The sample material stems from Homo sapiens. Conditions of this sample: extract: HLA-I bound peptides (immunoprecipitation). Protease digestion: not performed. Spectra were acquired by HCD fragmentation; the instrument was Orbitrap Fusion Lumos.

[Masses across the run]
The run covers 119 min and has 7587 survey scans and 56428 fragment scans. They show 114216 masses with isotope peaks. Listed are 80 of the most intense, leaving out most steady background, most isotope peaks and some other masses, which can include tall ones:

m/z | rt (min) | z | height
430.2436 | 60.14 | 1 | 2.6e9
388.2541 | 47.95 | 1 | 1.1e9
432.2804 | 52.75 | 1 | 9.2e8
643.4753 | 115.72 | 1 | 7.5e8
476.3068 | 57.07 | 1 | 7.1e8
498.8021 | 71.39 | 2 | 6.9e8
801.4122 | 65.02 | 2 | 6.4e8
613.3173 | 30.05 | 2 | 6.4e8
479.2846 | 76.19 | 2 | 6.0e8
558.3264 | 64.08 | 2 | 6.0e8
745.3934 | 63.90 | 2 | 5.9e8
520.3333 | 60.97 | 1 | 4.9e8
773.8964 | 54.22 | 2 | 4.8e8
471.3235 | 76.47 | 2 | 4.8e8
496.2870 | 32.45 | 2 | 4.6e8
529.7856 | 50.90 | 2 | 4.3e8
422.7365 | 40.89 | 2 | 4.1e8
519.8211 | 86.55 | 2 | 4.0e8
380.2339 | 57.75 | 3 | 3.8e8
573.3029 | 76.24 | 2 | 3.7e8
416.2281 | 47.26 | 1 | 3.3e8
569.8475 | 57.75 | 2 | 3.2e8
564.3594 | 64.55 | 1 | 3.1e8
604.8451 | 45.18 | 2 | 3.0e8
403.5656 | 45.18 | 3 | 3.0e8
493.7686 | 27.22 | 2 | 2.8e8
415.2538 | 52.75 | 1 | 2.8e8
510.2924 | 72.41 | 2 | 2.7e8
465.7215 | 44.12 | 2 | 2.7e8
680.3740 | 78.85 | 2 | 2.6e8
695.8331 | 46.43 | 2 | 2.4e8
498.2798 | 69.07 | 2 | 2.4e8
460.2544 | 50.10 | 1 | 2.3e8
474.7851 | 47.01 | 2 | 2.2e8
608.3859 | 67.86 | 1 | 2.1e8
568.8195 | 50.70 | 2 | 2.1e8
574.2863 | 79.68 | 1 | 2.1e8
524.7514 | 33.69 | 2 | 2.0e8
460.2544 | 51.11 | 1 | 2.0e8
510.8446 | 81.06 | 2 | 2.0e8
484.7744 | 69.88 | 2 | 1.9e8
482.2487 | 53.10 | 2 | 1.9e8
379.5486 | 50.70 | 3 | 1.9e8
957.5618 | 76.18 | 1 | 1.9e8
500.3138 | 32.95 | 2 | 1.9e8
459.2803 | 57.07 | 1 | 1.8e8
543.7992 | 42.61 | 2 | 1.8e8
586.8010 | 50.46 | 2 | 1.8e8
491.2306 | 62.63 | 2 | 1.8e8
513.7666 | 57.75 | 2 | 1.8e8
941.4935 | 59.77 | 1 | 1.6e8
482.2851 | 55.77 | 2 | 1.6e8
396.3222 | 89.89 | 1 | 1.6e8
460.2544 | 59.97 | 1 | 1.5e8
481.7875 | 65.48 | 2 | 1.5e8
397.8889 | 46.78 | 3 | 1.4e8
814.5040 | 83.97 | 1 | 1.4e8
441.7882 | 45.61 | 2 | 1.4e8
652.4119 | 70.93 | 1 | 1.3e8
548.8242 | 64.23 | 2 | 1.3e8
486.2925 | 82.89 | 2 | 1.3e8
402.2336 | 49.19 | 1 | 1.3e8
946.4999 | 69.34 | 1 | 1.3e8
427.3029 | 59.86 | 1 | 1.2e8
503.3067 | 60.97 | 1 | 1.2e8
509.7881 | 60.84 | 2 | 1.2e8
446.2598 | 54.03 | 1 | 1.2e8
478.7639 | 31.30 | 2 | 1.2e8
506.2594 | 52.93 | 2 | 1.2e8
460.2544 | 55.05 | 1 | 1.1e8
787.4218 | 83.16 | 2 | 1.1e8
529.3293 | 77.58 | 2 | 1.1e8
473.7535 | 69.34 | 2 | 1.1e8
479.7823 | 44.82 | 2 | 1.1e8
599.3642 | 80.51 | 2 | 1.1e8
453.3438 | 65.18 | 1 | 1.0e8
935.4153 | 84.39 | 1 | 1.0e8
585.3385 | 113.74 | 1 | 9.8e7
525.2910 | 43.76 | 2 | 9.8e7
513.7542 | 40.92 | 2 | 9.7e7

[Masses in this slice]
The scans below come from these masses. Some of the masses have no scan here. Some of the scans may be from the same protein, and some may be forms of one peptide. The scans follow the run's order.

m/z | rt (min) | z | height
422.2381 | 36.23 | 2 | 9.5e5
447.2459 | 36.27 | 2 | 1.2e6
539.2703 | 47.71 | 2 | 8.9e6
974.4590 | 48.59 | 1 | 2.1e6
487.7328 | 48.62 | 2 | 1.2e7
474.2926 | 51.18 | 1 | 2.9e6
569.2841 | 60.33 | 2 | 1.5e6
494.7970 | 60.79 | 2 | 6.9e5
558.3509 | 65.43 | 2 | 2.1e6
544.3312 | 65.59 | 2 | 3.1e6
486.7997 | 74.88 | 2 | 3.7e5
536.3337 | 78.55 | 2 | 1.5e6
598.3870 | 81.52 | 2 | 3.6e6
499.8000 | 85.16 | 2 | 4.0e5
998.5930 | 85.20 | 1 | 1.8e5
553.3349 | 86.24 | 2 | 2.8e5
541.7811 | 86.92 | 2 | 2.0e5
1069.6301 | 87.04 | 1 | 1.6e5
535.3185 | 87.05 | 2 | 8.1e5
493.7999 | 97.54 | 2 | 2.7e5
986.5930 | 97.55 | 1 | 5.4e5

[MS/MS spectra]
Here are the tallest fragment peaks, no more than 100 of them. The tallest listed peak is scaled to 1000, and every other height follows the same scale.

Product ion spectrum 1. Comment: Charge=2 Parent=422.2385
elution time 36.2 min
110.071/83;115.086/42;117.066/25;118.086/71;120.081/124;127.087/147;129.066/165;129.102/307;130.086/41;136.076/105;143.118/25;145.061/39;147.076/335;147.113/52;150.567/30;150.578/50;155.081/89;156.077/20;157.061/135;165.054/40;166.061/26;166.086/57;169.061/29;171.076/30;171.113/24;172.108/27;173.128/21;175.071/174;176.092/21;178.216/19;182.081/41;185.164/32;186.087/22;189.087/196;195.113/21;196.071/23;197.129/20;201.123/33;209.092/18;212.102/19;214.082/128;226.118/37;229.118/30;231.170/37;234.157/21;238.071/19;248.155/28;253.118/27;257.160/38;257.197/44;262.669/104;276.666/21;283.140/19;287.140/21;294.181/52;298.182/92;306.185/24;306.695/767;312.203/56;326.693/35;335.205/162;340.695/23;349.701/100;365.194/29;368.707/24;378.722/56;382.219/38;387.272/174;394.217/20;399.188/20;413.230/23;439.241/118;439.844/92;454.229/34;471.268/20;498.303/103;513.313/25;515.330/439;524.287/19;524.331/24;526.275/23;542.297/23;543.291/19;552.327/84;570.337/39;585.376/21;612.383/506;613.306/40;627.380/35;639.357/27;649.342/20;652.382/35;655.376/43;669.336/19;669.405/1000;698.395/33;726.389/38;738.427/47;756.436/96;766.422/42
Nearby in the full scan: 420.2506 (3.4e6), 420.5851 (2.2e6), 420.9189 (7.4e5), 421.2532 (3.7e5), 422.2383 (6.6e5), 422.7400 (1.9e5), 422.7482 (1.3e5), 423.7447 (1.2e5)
Ions assigned:
118.086	y1
231.170	y2
387.272	y3
515.330	y4
612.383	y5
306.695	y5++
669.405	y6
335.205	y6++
756.436	y7
378.722	y7++
175.071	b2
613.306	b6
726.389	b7
498.303	y4-NH3
298.182	y5-NH3++
652.382	y6-NH3
326.693	y6-NH3++
738.427	y7-H2O
157.061	b2-H2O
214.082	b3-H2O
147.076	a2
698.395	a7
413.230	precursor-H2O++
117.066	int(SG-CO)
127.087	int(GP-CO)
145.061	int(SG)
155.081	int(GP)
226.118	int(PQ)
283.140	int(GPQ)
382.219	int(PQR)
439.241	int(GPQR)
Putative peptide: SSGPQRLV, probability 99%
Source protein: Vacuolar ATPase assembly protein VMA12 (VMA12, Q8N511)

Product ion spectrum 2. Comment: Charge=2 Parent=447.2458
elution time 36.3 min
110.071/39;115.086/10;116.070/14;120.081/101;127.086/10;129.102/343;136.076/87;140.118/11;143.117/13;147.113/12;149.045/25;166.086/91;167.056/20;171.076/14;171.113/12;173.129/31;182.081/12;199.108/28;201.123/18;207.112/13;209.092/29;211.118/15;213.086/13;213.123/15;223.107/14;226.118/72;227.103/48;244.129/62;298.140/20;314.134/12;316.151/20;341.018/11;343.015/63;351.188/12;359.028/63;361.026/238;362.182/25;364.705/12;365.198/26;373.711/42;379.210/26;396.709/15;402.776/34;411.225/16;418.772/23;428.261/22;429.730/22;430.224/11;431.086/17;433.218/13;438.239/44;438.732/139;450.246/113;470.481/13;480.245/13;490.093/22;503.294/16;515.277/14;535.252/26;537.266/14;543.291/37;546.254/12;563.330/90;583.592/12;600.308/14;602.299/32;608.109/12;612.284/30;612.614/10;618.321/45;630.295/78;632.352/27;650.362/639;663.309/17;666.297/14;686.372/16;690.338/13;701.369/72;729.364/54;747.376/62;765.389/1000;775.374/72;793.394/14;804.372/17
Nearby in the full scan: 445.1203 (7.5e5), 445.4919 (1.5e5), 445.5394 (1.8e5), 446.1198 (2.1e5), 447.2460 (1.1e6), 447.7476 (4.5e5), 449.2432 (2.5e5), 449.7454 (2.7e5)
Ions assigned:
166.086	y1
223.107	y2
379.210	y3
450.246	y4
563.330	y5
650.362	y6
765.389	y7
244.129	b2
515.277	b5
364.705	b7++
362.182	y3-NH3
433.218	y4-NH3
632.352	y6-H2O
747.376	y7-H2O
226.118	b2-H2O
227.103	b2-NH3
314.134	b3-NH3
438.239	precursor-H2O++
438.732	precursor-NH3++
173.129	int(SL-CO)
201.123	int(SL)
298.140	int(DSL-H2O)
316.151	int(DSL)
428.261	int(SLAR)
120.081	immonium F
Putative peptide: KDSLARGF, probability 99%
Source protein: Folliculin (FLCN, Q8NFG4)

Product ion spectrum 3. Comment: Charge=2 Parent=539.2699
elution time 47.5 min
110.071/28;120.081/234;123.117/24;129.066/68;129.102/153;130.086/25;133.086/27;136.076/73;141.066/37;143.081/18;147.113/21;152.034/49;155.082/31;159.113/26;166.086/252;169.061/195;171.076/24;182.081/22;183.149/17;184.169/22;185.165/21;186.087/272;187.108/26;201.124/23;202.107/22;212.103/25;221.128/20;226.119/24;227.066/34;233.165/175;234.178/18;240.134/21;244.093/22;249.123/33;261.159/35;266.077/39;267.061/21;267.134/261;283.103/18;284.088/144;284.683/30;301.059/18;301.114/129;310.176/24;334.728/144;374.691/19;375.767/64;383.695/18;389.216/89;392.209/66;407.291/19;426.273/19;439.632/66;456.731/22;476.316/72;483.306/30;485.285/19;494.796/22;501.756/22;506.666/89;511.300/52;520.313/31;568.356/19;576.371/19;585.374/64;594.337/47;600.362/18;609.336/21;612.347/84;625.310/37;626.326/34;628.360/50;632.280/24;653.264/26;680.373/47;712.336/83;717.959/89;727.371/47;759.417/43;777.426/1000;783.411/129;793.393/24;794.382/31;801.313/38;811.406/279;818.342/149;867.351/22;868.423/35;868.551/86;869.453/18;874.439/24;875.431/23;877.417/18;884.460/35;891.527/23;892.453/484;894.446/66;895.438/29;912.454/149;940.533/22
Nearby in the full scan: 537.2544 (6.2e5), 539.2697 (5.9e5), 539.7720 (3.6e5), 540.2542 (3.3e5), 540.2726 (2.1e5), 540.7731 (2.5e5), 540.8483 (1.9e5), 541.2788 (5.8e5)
Ions assigned:
166.086	y1
267.134	y2
609.336	y5
680.373	y6
777.426	y7
389.216	y7++
892.453	y8
186.087	b2
301.114	b3
625.310	b6
712.336	b7
811.406	b8
912.454	b9
456.731	b9++
249.123	y2-H2O
759.417	y7-H2O
874.439	y8-H2O
875.431	y8-NH3
501.756	y9-H2O++
169.061	b2-NH3
283.103	b3-H2O
284.088	b3-NH3
793.393	b8-H2O
794.382	b8-NH3
894.446	b9-H2O
783.411	a8
884.460	a9
159.113	int(SV-CO)
187.108	int(SV)
201.124	int(VT)
244.093	int(QD)
511.300	int(PARSV)
612.347	int(PARSVT)
120.081	immonium F
Putative peptide: GQDPARSVTF, probability 99%
Source protein: Sialoadhesin (SIGLEC1, Q9BZZ2)

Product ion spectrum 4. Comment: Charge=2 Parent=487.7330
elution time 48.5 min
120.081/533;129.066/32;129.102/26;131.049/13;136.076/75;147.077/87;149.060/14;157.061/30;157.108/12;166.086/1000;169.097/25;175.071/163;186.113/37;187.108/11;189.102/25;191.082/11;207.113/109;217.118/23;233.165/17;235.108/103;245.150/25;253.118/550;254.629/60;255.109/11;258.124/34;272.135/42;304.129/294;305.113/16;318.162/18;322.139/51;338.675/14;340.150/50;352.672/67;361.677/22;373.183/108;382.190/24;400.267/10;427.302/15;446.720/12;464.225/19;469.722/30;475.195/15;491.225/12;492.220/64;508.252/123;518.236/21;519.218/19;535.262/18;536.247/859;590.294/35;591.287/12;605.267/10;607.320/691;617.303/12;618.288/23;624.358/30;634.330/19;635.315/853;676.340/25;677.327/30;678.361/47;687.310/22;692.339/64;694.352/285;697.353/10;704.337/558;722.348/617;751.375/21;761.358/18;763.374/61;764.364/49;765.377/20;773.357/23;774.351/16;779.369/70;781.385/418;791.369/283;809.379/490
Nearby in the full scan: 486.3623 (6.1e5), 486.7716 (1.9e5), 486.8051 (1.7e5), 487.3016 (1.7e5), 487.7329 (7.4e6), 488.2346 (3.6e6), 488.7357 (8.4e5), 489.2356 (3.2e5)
Ions assigned:
166.086	y1
253.118	y2
340.150	y3
272.135	b2
373.183	b3
536.247	b4
635.315	b5
318.162	b5++
722.348	b6
361.677	b6++
809.379	b7
235.108	y2-H2O
322.139	y3-H2O
255.109	b2-NH3
518.236	b4-H2O
519.218	b4-NH3
617.303	b5-H2O
618.288	b5-NH3
704.337	b6-H2O
352.672	b6-H2O++
791.369	b7-H2O
508.252	a4
607.320	a5
694.352	a6
781.385	a7
147.077	int(SS-CO)
157.061	int(SS-H2O)
169.097	int(VS-H2O)
175.071	int(SS)
187.108	int(VS)
120.081	immonium F
136.076	immonium Y
Putative peptide: RDTYVSSF, probability 99%
Source protein: Transcription elongation factor A protein 1 (TCEA1, P23193)

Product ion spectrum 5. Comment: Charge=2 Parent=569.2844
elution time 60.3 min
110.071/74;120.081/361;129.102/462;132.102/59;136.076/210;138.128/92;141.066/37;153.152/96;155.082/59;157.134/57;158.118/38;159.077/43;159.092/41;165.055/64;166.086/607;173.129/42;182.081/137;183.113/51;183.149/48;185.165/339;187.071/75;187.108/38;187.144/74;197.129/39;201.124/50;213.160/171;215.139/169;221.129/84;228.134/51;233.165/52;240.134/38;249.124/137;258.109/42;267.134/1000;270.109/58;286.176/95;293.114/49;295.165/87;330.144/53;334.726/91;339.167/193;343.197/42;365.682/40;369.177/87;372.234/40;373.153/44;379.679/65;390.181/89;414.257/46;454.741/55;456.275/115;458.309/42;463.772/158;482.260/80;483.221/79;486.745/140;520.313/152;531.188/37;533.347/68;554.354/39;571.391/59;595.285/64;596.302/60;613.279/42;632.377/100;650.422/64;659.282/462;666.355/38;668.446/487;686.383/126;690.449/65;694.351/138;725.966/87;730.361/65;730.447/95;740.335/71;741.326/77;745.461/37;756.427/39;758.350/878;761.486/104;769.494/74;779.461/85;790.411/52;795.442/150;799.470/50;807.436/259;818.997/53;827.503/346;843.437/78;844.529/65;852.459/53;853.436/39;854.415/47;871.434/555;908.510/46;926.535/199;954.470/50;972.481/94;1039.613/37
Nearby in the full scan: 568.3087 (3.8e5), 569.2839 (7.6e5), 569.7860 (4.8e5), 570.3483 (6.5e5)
Ions assigned:
166.086	y1
267.134	y2
390.181	b3
659.282	b6
330.144	b6++
758.350	b7
379.679	b7++
871.434	b8
972.481	b9
486.745	b9++
249.124	y2-H2O
373.153	b3-NH3
595.285	b6-CH4SO
694.351	b7-CH4SO
740.335	b7-H2O
741.326	b7-NH3
807.436	b8-CH4SO
854.415	b8-NH3
954.470	b9-H2O
843.437	a8
270.109	int(PGD)
369.177	int(PGDV)
482.260	int(PGDVI)
120.081	immonium F
Putative peptide: KM(ox)NPGDVITF, probability 99%
Source protein: Gamma-butyrobetaine dioxygenase (BBOX1, O75936)
Probable co-eluting peptide: ADAAKRLNVTPLARIV, charge 3, m/z 570.01; its peaks: b2 187.071, b3 258.109, y4 458.309, y5 571.391, y6 668.446, y7 769.494

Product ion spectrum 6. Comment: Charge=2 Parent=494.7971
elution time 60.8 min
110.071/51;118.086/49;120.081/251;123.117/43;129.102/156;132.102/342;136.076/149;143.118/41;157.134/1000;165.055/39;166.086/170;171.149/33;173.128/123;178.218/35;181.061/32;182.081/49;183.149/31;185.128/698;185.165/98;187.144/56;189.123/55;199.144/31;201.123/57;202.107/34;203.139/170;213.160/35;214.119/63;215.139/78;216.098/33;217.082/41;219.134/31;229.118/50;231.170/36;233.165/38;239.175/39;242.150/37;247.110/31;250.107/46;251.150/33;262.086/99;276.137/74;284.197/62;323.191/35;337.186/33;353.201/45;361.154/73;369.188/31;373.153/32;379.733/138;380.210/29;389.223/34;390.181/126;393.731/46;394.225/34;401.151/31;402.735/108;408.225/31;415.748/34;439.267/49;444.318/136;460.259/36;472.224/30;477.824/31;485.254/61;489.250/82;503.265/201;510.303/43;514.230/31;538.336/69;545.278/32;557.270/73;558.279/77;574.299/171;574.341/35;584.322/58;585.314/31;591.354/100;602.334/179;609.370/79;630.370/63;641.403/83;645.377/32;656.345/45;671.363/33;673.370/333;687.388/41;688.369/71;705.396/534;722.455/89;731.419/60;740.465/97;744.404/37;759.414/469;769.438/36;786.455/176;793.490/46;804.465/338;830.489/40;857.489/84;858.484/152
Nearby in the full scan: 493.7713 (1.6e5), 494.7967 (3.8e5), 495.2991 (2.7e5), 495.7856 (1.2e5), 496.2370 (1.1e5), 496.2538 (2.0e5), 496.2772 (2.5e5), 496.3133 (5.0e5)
Ions assigned:
132.102	y1
203.139	y2
444.318	y4
591.354	y5
705.396	y6
353.201	y6++
804.465	y7
402.735	y7++
185.128	b2
284.197	b3
545.278	b5
673.370	b6
337.186	b6++
786.455	b7
393.731	b7++
857.489	b8
641.403	y6-CH4SO
688.369	y6-NH3
740.465	y7-CH4SO
394.225	y7-NH3++
609.370	b6-CH4SO
656.345	b6-NH3
722.455	b7-CH4SO
793.490	b8-CH4SO
157.134	a2
645.377	a6
185.165	int(LV-CO)
213.160	int(LV)
214.119	int(VN)
262.086	int(NM(ox))
276.137	int(M(ox)K)
361.154	int(VNM(ox))
389.223	int(M(ox)KL)
390.181	int(NM(ox)K)
460.259	int(M(ox)KLA)
489.250	int(VNM(ox)K)
503.265	int(NM(ox)KL)
Putative peptide: ALVNM(ox)KLAL, probability 99%
Source protein: Cytochrome P450 3A7 (CYP3A7, P24462)

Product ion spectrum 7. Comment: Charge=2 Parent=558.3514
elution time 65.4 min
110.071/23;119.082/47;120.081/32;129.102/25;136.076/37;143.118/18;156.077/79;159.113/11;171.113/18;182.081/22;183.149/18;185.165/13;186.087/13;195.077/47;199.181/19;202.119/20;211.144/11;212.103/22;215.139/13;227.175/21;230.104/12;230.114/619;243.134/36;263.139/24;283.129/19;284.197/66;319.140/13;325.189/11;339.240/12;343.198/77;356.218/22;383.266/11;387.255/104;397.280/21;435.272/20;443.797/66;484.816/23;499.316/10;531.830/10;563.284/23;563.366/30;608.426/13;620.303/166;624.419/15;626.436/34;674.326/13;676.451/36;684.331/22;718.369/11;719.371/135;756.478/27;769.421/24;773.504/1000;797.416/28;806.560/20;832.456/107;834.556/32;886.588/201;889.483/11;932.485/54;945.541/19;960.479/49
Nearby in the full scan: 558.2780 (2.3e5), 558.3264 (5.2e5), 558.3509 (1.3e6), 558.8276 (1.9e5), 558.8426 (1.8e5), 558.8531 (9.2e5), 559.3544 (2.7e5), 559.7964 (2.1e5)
Ions assigned:
435.272	y3
563.366	y4
676.451	y5
773.504	y6
387.255	y6++
886.588	y7
443.797	y7++
230.114	b2
343.198	b3
756.478	y6-NH3
499.316	y8-NH3++
212.103	b2-H2O
325.189	b3-H2O
202.119	a2
183.149	int(IP-CO)
211.144	int(IP)
339.240	int(PLK)
608.426	int(PLKLR)
120.081	immonium F
Putative peptide: TQIPLKLRF, probability 99%
Source protein: Cytochrome P450 3A7 (CYP3A7, P24462)

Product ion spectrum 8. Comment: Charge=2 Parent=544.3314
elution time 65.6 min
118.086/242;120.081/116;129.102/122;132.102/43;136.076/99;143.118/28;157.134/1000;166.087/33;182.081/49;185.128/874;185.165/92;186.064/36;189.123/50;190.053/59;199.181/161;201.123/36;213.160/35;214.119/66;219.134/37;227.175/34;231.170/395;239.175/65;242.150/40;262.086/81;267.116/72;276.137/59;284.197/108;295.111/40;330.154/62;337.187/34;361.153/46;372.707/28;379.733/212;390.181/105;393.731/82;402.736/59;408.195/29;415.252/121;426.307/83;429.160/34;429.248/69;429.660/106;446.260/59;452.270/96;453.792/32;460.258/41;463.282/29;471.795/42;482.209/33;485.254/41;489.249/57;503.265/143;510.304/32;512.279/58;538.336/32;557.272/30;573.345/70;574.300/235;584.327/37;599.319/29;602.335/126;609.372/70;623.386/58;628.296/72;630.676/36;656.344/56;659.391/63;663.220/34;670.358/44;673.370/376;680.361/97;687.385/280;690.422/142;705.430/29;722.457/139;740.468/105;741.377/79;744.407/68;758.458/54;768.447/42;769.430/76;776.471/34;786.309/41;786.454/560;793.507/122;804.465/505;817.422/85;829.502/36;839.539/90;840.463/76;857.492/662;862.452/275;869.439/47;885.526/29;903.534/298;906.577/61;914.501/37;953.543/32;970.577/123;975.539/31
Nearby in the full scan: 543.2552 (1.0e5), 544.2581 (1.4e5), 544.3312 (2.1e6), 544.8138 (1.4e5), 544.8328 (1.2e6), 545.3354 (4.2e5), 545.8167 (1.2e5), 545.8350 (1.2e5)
Compared with scan 6, this peptide measures about 99.07 Da heavier. Recurring here: scan 6's b2, b3, b6, b6++, b7, b7++ and b8. Moved by the same mass, divided by the ion's charge: scan 6's y1 to 231.170 (y2 here), y5 to 690.422 (y6 here), y6 to 804.465 (y7 here), y6++ to 402.736 (y7++ here), y7 to 903.534 (y8 here).
Ions assigned:
118.086	y1
231.170	y2
690.422	y6
804.465	y7
402.736	y7++
903.534	y8
452.270	y8++
185.128	b2
284.197	b3
673.370	b6
337.187	b6++
786.454	b7
393.731	b7++
857.492	b8
429.248	b8++
970.577	b9
213.160	y2-H2O
740.468	y7-CH4SO
839.539	y8-CH4SO
609.372	b6-CH4SO
656.344	b6-NH3
722.457	b7-CH4SO
768.447	b7-H2O
769.430	b7-NH3
840.463	b8-NH3
906.577	b9-CH4SO
953.543	b9-NH3
157.134	a2
758.458	a7
829.502	a8
214.119	int(VN)
262.086	int(NM(ox))
276.137	int(M(ox)K)
361.153	int(VNM(ox))
390.181	int(NM(ox)K)
426.307	int(KLAL)
460.258	int(M(ox)KLA)
489.249	int(VNM(ox)K)
503.265	int(NM(ox)KL)
Putative peptide: ALVNM(ox)KLALV, probability 99%
Source protein: Cytochrome P450 3A7 (CYP3A7, P24462)

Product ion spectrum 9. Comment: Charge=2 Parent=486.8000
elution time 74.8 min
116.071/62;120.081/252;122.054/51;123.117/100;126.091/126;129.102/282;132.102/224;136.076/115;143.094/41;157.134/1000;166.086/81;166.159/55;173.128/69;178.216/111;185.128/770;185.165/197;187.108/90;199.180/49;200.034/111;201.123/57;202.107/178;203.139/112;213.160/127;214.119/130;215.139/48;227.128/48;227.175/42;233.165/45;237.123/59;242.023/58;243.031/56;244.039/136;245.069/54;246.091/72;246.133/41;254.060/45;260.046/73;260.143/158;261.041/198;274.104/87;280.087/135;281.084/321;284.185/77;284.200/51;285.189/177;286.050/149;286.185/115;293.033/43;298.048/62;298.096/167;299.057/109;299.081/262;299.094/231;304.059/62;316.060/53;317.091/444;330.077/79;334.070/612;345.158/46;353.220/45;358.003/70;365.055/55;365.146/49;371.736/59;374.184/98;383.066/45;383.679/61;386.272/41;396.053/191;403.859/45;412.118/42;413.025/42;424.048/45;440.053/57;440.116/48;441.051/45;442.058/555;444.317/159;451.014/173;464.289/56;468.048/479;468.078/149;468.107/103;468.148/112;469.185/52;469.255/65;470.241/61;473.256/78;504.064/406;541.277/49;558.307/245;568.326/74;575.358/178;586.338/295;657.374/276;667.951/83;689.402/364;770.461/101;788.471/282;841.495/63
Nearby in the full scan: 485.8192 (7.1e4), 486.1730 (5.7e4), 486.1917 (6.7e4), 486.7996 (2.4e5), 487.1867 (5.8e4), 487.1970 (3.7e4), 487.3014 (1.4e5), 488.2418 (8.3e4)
Relative to scan 6, this peptide measures about 15.99 Da lighter. Recurring here: that scan's b2, b3, y1, y2 and y4. Moved by the same mass: that scan's b6 to 657.374, b7 to 770.461, b8 to 841.495, y5 to 575.358, y6 to 689.402.
Ions assigned:
132.102	y1
203.139	y2
444.317	y4
575.358	y5
689.402	y6
788.471	y7
185.128	b2
284.200	b3
657.374	b6
770.461	b7
841.495	b8
157.134	a2
345.158	int(VNM)
374.184	int(NMK)
473.256	int(VNMK)
Putative peptide: ALVNMKLAL, probability 99%
Source protein: Cytochrome P450 3A7 (CYP3A7, P24462)

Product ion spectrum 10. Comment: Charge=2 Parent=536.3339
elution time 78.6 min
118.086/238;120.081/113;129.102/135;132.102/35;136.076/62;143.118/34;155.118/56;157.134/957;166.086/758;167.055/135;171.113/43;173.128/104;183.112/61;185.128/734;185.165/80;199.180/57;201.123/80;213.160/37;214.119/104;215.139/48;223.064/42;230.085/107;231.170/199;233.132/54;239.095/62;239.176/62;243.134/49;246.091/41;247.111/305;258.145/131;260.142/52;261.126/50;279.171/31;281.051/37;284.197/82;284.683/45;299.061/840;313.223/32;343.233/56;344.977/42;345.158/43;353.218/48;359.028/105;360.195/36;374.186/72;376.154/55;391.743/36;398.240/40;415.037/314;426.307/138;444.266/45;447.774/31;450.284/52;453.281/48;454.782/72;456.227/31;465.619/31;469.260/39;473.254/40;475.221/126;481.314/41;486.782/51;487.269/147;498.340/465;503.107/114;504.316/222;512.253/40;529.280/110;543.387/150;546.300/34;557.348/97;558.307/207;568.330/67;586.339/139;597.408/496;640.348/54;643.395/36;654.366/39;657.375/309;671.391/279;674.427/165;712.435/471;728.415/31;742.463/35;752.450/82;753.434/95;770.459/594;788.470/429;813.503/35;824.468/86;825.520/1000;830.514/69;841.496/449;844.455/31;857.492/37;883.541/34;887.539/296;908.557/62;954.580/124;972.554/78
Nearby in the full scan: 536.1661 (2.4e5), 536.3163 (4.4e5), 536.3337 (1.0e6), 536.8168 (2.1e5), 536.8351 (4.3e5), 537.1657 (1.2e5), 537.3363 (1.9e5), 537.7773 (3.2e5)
Against scan 8, the neutral mass is about 16.00 Da lighter. Recurring here: scan 8's b2, b3, y1 and y2. Shifted by that mass: that scan's b6 to 657.375, b7 to 770.459, b8 to 841.496, b9 to 954.580, y6 to 674.427.
Ions assigned:
118.086	y1
231.170	y2
543.387	y5
674.427	y6
788.470	y7
887.539	y8
185.128	b2
284.197	b3
398.240	b4
529.280	b5
657.375	b6
770.459	b7
841.496	b8
954.580	b9
213.160	y2-H2O
512.253	b5-NH3
640.348	b6-NH3
752.450	b7-H2O
753.434	b7-NH3
824.468	b8-NH3
157.134	a2
742.463	a7
813.503	a8
313.223	int(KLA)
345.158	int(VNM)
374.186	int(NMK)
426.307	int(KLAL)
444.266	int(MKLA)
473.254	int(VNMK)
487.269	int(NMKL)
Putative peptide: ALVNMKLALV, probability 99%
Source protein: Cytochrome P450 3A7 (CYP3A7, P24462)
Probable co-eluting peptide: VM(ox)LDVPIRL, charge 2, m/z 536.32; its peaks: y1 132.102, b2 247.111, b3 360.195, b4 475.221, y4 498.340, y5 597.408, y6 712.435, y7 825.520, y8 972.554

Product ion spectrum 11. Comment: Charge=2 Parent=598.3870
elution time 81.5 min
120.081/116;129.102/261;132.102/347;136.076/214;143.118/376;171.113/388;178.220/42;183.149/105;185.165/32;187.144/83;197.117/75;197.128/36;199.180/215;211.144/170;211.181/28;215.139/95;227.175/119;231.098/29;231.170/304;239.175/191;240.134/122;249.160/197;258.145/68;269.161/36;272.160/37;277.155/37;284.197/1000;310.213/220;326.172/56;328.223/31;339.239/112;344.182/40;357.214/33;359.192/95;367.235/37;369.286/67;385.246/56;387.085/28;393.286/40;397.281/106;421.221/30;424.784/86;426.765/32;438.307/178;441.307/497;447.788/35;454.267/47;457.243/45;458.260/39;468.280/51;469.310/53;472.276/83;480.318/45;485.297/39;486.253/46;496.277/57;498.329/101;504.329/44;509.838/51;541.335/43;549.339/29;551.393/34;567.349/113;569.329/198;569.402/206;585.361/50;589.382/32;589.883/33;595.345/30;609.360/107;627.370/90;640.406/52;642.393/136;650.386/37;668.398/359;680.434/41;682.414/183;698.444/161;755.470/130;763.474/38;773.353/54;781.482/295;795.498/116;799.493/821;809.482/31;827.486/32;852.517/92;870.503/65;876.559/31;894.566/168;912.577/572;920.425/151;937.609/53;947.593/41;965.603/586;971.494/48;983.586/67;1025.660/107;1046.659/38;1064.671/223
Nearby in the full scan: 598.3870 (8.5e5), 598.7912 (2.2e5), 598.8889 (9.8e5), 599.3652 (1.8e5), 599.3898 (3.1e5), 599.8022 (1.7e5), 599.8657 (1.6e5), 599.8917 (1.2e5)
Ions assigned:
132.102	y1
231.170	y2
441.307	y4
569.402	y5
698.444	y6
799.493	y7
912.577	y8
1025.660	y9
171.113	b2
284.197	b3
397.281	b4
498.329	b5
627.370	b6
755.470	b7
852.517	b8
426.765	b8++
965.603	b9
1064.671	b10
680.434	y6-H2O
781.482	y7-H2O
894.566	y8-H2O
447.788	y8-H2O++
504.329	y9-H2O++
480.318	b5-H2O
609.360	b6-H2O
947.593	b9-H2O
1046.659	b10-H2O
143.118	a2
369.286	a4
937.609	a9
589.382	precursor-H2O++
183.149	int(PI-CO)
187.144	int(LT-CO)
197.128	int(LT-H2O)
199.180	int(LL-CO)
211.144	int(PI)
215.139	int(LT)
227.175	int(LL)
231.098	int(TE)
240.134	int(EK-H2O)
258.145	int(EK)
310.213	int(PIV)
326.172	int(LTE-H2O)
328.223	int(LLT)
339.239	int(KPI)
344.182	int(LTE)
359.192	int(TEK)
438.307	int(KPIV)
468.280	int(EKPI)
472.276	int(LTEK)
589.883	precursor-H2O++ iso1
Putative peptide: GLLLTEKPIVL, probability 99%
Source protein: Cytochrome P450 3A7 (CYP3A7, P24462)

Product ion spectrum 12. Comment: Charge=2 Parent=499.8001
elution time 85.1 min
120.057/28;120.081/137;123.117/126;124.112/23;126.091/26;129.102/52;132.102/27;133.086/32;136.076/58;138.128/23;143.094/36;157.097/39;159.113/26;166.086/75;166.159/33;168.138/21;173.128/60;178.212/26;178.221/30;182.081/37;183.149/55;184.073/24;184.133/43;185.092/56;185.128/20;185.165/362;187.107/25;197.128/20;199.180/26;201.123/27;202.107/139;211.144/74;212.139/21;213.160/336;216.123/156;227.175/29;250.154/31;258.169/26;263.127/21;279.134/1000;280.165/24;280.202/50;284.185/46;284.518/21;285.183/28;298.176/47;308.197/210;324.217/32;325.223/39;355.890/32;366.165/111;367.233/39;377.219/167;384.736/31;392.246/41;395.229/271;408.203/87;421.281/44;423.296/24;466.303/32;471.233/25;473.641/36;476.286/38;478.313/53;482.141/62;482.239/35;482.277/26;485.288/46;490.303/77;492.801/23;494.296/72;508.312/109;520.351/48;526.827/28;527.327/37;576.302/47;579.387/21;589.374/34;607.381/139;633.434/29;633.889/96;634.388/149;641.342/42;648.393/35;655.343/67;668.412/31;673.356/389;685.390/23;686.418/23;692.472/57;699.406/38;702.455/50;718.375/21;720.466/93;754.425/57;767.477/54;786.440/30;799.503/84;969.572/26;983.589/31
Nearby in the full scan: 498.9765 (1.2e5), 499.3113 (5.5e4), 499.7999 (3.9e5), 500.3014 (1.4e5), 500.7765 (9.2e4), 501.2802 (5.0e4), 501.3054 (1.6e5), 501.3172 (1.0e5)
Ions assigned:
182.081	y1
279.134	y2
366.165	y3
576.302	y5
673.356	y6
786.440	y7
213.160	b2
423.296	b4
520.351	b5
633.434	b6
720.466	b7
655.343	y6-H2O
702.455	b7-H2O
799.503	b8-H2O
185.165	a2
692.472	a7
280.165	int(PLS-H2O)
298.176	int(PLS)
308.197	int(LPP)
395.229	int(PPLS)
421.281	int(ILPP)
136.076	immonium Y
Putative peptide: VILPPLSPY, probability 99%
Source protein: NADH dehydrogenase [ubiquinone] 1 alpha subcomplex subunit 3 (NDUFA3, O95167)

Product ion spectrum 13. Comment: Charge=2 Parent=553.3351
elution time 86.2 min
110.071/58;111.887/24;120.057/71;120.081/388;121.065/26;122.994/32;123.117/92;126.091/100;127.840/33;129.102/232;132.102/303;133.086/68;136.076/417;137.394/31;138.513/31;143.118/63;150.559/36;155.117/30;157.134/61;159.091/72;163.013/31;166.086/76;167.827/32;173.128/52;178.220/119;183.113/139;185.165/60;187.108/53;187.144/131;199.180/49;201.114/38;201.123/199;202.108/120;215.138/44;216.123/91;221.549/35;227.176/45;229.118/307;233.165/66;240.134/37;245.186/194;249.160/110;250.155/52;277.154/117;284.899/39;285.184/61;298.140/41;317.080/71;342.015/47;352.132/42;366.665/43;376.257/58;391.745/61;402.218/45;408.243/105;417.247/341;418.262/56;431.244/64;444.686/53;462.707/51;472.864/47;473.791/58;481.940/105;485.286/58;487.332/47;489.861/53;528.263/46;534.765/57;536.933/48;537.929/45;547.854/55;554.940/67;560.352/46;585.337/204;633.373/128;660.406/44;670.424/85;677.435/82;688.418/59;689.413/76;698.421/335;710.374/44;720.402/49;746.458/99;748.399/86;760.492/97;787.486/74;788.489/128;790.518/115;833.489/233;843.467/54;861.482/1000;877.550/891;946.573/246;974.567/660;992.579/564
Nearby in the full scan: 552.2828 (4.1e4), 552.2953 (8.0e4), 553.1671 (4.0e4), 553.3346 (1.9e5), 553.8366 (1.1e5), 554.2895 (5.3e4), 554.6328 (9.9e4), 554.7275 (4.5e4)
Ions assigned:
132.102	y1
245.186	y2
677.435	y5
790.518	y6
877.550	y7
992.579	y8
229.118	b2
585.337	b5
698.421	b6
861.482	b7
431.244	b7++
974.567	b8
227.176	y2-H2O
660.406	y5-NH3
298.140	b3-H2O
843.467	b7-H2O
201.123	a2
670.424	a6
833.489	a7
946.573	a8
249.160	int(IY-CO)
277.154	int(IY)
136.076	immonium Y
Putative peptide: LDSLRIYLL, probability 99%
Source protein: Transformation/transcription domain-associated protein (TRRAP, Q9Y4A5)

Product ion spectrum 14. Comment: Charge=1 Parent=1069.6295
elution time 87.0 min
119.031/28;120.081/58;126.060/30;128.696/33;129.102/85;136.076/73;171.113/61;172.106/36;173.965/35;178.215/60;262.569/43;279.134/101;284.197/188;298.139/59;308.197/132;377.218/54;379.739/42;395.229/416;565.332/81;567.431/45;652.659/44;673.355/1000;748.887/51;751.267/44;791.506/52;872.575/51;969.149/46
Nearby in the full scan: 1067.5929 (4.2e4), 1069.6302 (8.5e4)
Against scan 12, the neutral mass is about 71.04 Da heavier. Recurring here: scan 12's y2 and y6. Shifted by that mass: scan 12's b2 to 284.197 (b3 here), b7 to 791.506 (b8 here).
Ions assigned:
279.134	y2
673.355	y6
171.113	b2
284.197	b3
791.506	b8
308.197	int(LPP)
395.229	int(PPLS)
136.076	immonium Y
Putative peptide: AVILPPLSPY, probability 90%
Source protein: NADH dehydrogenase [ubiquinone] 1 alpha subcomplex subunit 3 (NDUFA3, O95167)

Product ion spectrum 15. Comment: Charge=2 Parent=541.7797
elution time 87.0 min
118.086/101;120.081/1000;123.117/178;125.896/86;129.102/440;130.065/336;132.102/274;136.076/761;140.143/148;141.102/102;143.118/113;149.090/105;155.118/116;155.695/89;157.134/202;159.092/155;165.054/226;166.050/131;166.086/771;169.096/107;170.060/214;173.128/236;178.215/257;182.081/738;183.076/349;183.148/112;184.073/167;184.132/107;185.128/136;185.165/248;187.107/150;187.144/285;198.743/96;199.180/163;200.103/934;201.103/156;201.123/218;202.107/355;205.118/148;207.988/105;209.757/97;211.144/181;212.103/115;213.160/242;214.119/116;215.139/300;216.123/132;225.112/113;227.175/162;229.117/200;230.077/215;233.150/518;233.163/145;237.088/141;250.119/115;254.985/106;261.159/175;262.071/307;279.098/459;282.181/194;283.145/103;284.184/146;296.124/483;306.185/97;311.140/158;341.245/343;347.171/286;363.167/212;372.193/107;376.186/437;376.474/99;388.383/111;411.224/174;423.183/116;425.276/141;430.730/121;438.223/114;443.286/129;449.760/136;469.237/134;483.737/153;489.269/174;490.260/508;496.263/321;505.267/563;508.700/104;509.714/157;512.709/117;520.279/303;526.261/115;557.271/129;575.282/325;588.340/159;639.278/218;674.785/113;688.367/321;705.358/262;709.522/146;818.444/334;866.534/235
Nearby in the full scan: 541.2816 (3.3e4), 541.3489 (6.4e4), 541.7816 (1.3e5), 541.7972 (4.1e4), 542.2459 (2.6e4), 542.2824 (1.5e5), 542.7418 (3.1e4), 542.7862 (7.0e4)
Ions assigned:
182.081	y1
296.124	y2
200.103	b2
347.171	b3
575.282	b5
688.367	b6
279.098	y2-NH3
183.076	b2-NH3
557.271	b5-H2O
376.186	int(FLD)
489.269	int(FLDL)
120.081	immonium F
136.076	immonium Y
Putative peptide: AQFLDLVNY, probability 99%
Source protein: Transformation/transcription domain-associated protein (TRRAP, Q9Y4A5)

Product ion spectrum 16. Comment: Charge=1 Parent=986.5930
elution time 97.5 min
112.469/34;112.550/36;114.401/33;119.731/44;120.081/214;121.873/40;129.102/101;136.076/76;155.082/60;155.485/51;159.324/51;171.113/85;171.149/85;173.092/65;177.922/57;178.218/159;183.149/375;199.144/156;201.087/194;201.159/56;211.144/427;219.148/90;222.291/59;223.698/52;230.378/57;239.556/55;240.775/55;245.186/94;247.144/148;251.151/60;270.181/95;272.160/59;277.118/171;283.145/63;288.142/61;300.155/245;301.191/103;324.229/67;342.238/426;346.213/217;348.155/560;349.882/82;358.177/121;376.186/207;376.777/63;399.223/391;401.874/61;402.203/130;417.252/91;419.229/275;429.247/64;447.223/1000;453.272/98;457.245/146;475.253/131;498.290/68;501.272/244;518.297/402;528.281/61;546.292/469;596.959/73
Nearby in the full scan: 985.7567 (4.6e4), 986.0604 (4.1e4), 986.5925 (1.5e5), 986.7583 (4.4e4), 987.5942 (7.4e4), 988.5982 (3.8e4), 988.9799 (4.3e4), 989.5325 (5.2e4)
Ions assigned:
245.186	y2
342.238	y3
199.144	b2
270.181	b3
399.223	b4
546.292	b5
324.229	y3-H2O
528.281	b5-H2O
171.149	a2
518.297	a5
300.155	int(VAE)
348.155	int(AEF)
358.177	int(EFV-H2O)
376.186	int(EFV)
447.223	int(VAEF)
120.081	immonium F
Putative peptide: VVAEFVPLI, probability 90%
Source protein: Transformation/transcription domain-associated protein (TRRAP, Q9Y4A5)

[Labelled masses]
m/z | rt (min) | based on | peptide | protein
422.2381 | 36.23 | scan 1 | SSGPQRLV | VMA12
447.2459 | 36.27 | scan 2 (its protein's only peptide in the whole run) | KDSLARGF | FLCN (rests on one peptide)
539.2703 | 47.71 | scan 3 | GQDPARSVTF | SIGLEC1
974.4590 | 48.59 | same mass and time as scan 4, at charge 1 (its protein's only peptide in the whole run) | RDTYVSSF | TCEA1 (rests on one peptide)
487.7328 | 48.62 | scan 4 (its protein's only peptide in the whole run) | RDTYVSSF | TCEA1 (rests on one peptide)
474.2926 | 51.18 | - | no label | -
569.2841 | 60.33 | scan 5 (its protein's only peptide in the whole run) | KM(ox)NPGDVITF | BBOX1 (rests on one peptide)
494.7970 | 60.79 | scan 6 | ALVNM(ox)KLAL | CYP3A7
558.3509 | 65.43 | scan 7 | TQIPLKLRF | CYP3A7
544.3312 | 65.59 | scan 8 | ALVNM(ox)KLALV | CYP3A7
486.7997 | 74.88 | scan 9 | ALVNMKLAL | CYP3A7
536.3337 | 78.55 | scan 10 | ALVNMKLALV | CYP3A7
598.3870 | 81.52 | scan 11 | GLLLTEKPIVL | CYP3A7
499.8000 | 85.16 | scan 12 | VILPPLSPY | NDUFA3
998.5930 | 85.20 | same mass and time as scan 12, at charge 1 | VILPPLSPY | NDUFA3
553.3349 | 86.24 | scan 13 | LDSLRIYLL | TRRAP
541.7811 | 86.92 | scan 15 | AQFLDLVNY | TRRAP
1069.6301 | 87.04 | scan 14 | AVILPPLSPY | NDUFA3
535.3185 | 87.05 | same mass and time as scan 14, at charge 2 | AVILPPLSPY | NDUFA3
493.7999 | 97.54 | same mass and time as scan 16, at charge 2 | VVAEFVPLI | TRRAP
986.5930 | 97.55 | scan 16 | VVAEFVPLI | TRRAP

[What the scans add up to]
- Scans 6, 7, 8, 9, 10 and 11: 4 peptides of Cytochrome P450 3A7 (CYP3A7, P24462). These scans cover residues 448-457, 471-479 and 481-491 of its 503 residues.
- Scans 12 and 14: 2 peptides of NADH dehydrogenase [ubiquinone] 1 alpha subcomplex subunit 3 (NDUFA3, O95167). These scans cover residues 29-38 of its 84 residues.
- Scans 13, 15 and 16: 3 peptides of Transformation/transcription domain-associated protein (TRRAP, Q9Y4A5). These scans cover residues 246-254, 1825-1833 and 2415-2423 of its 3859 residues.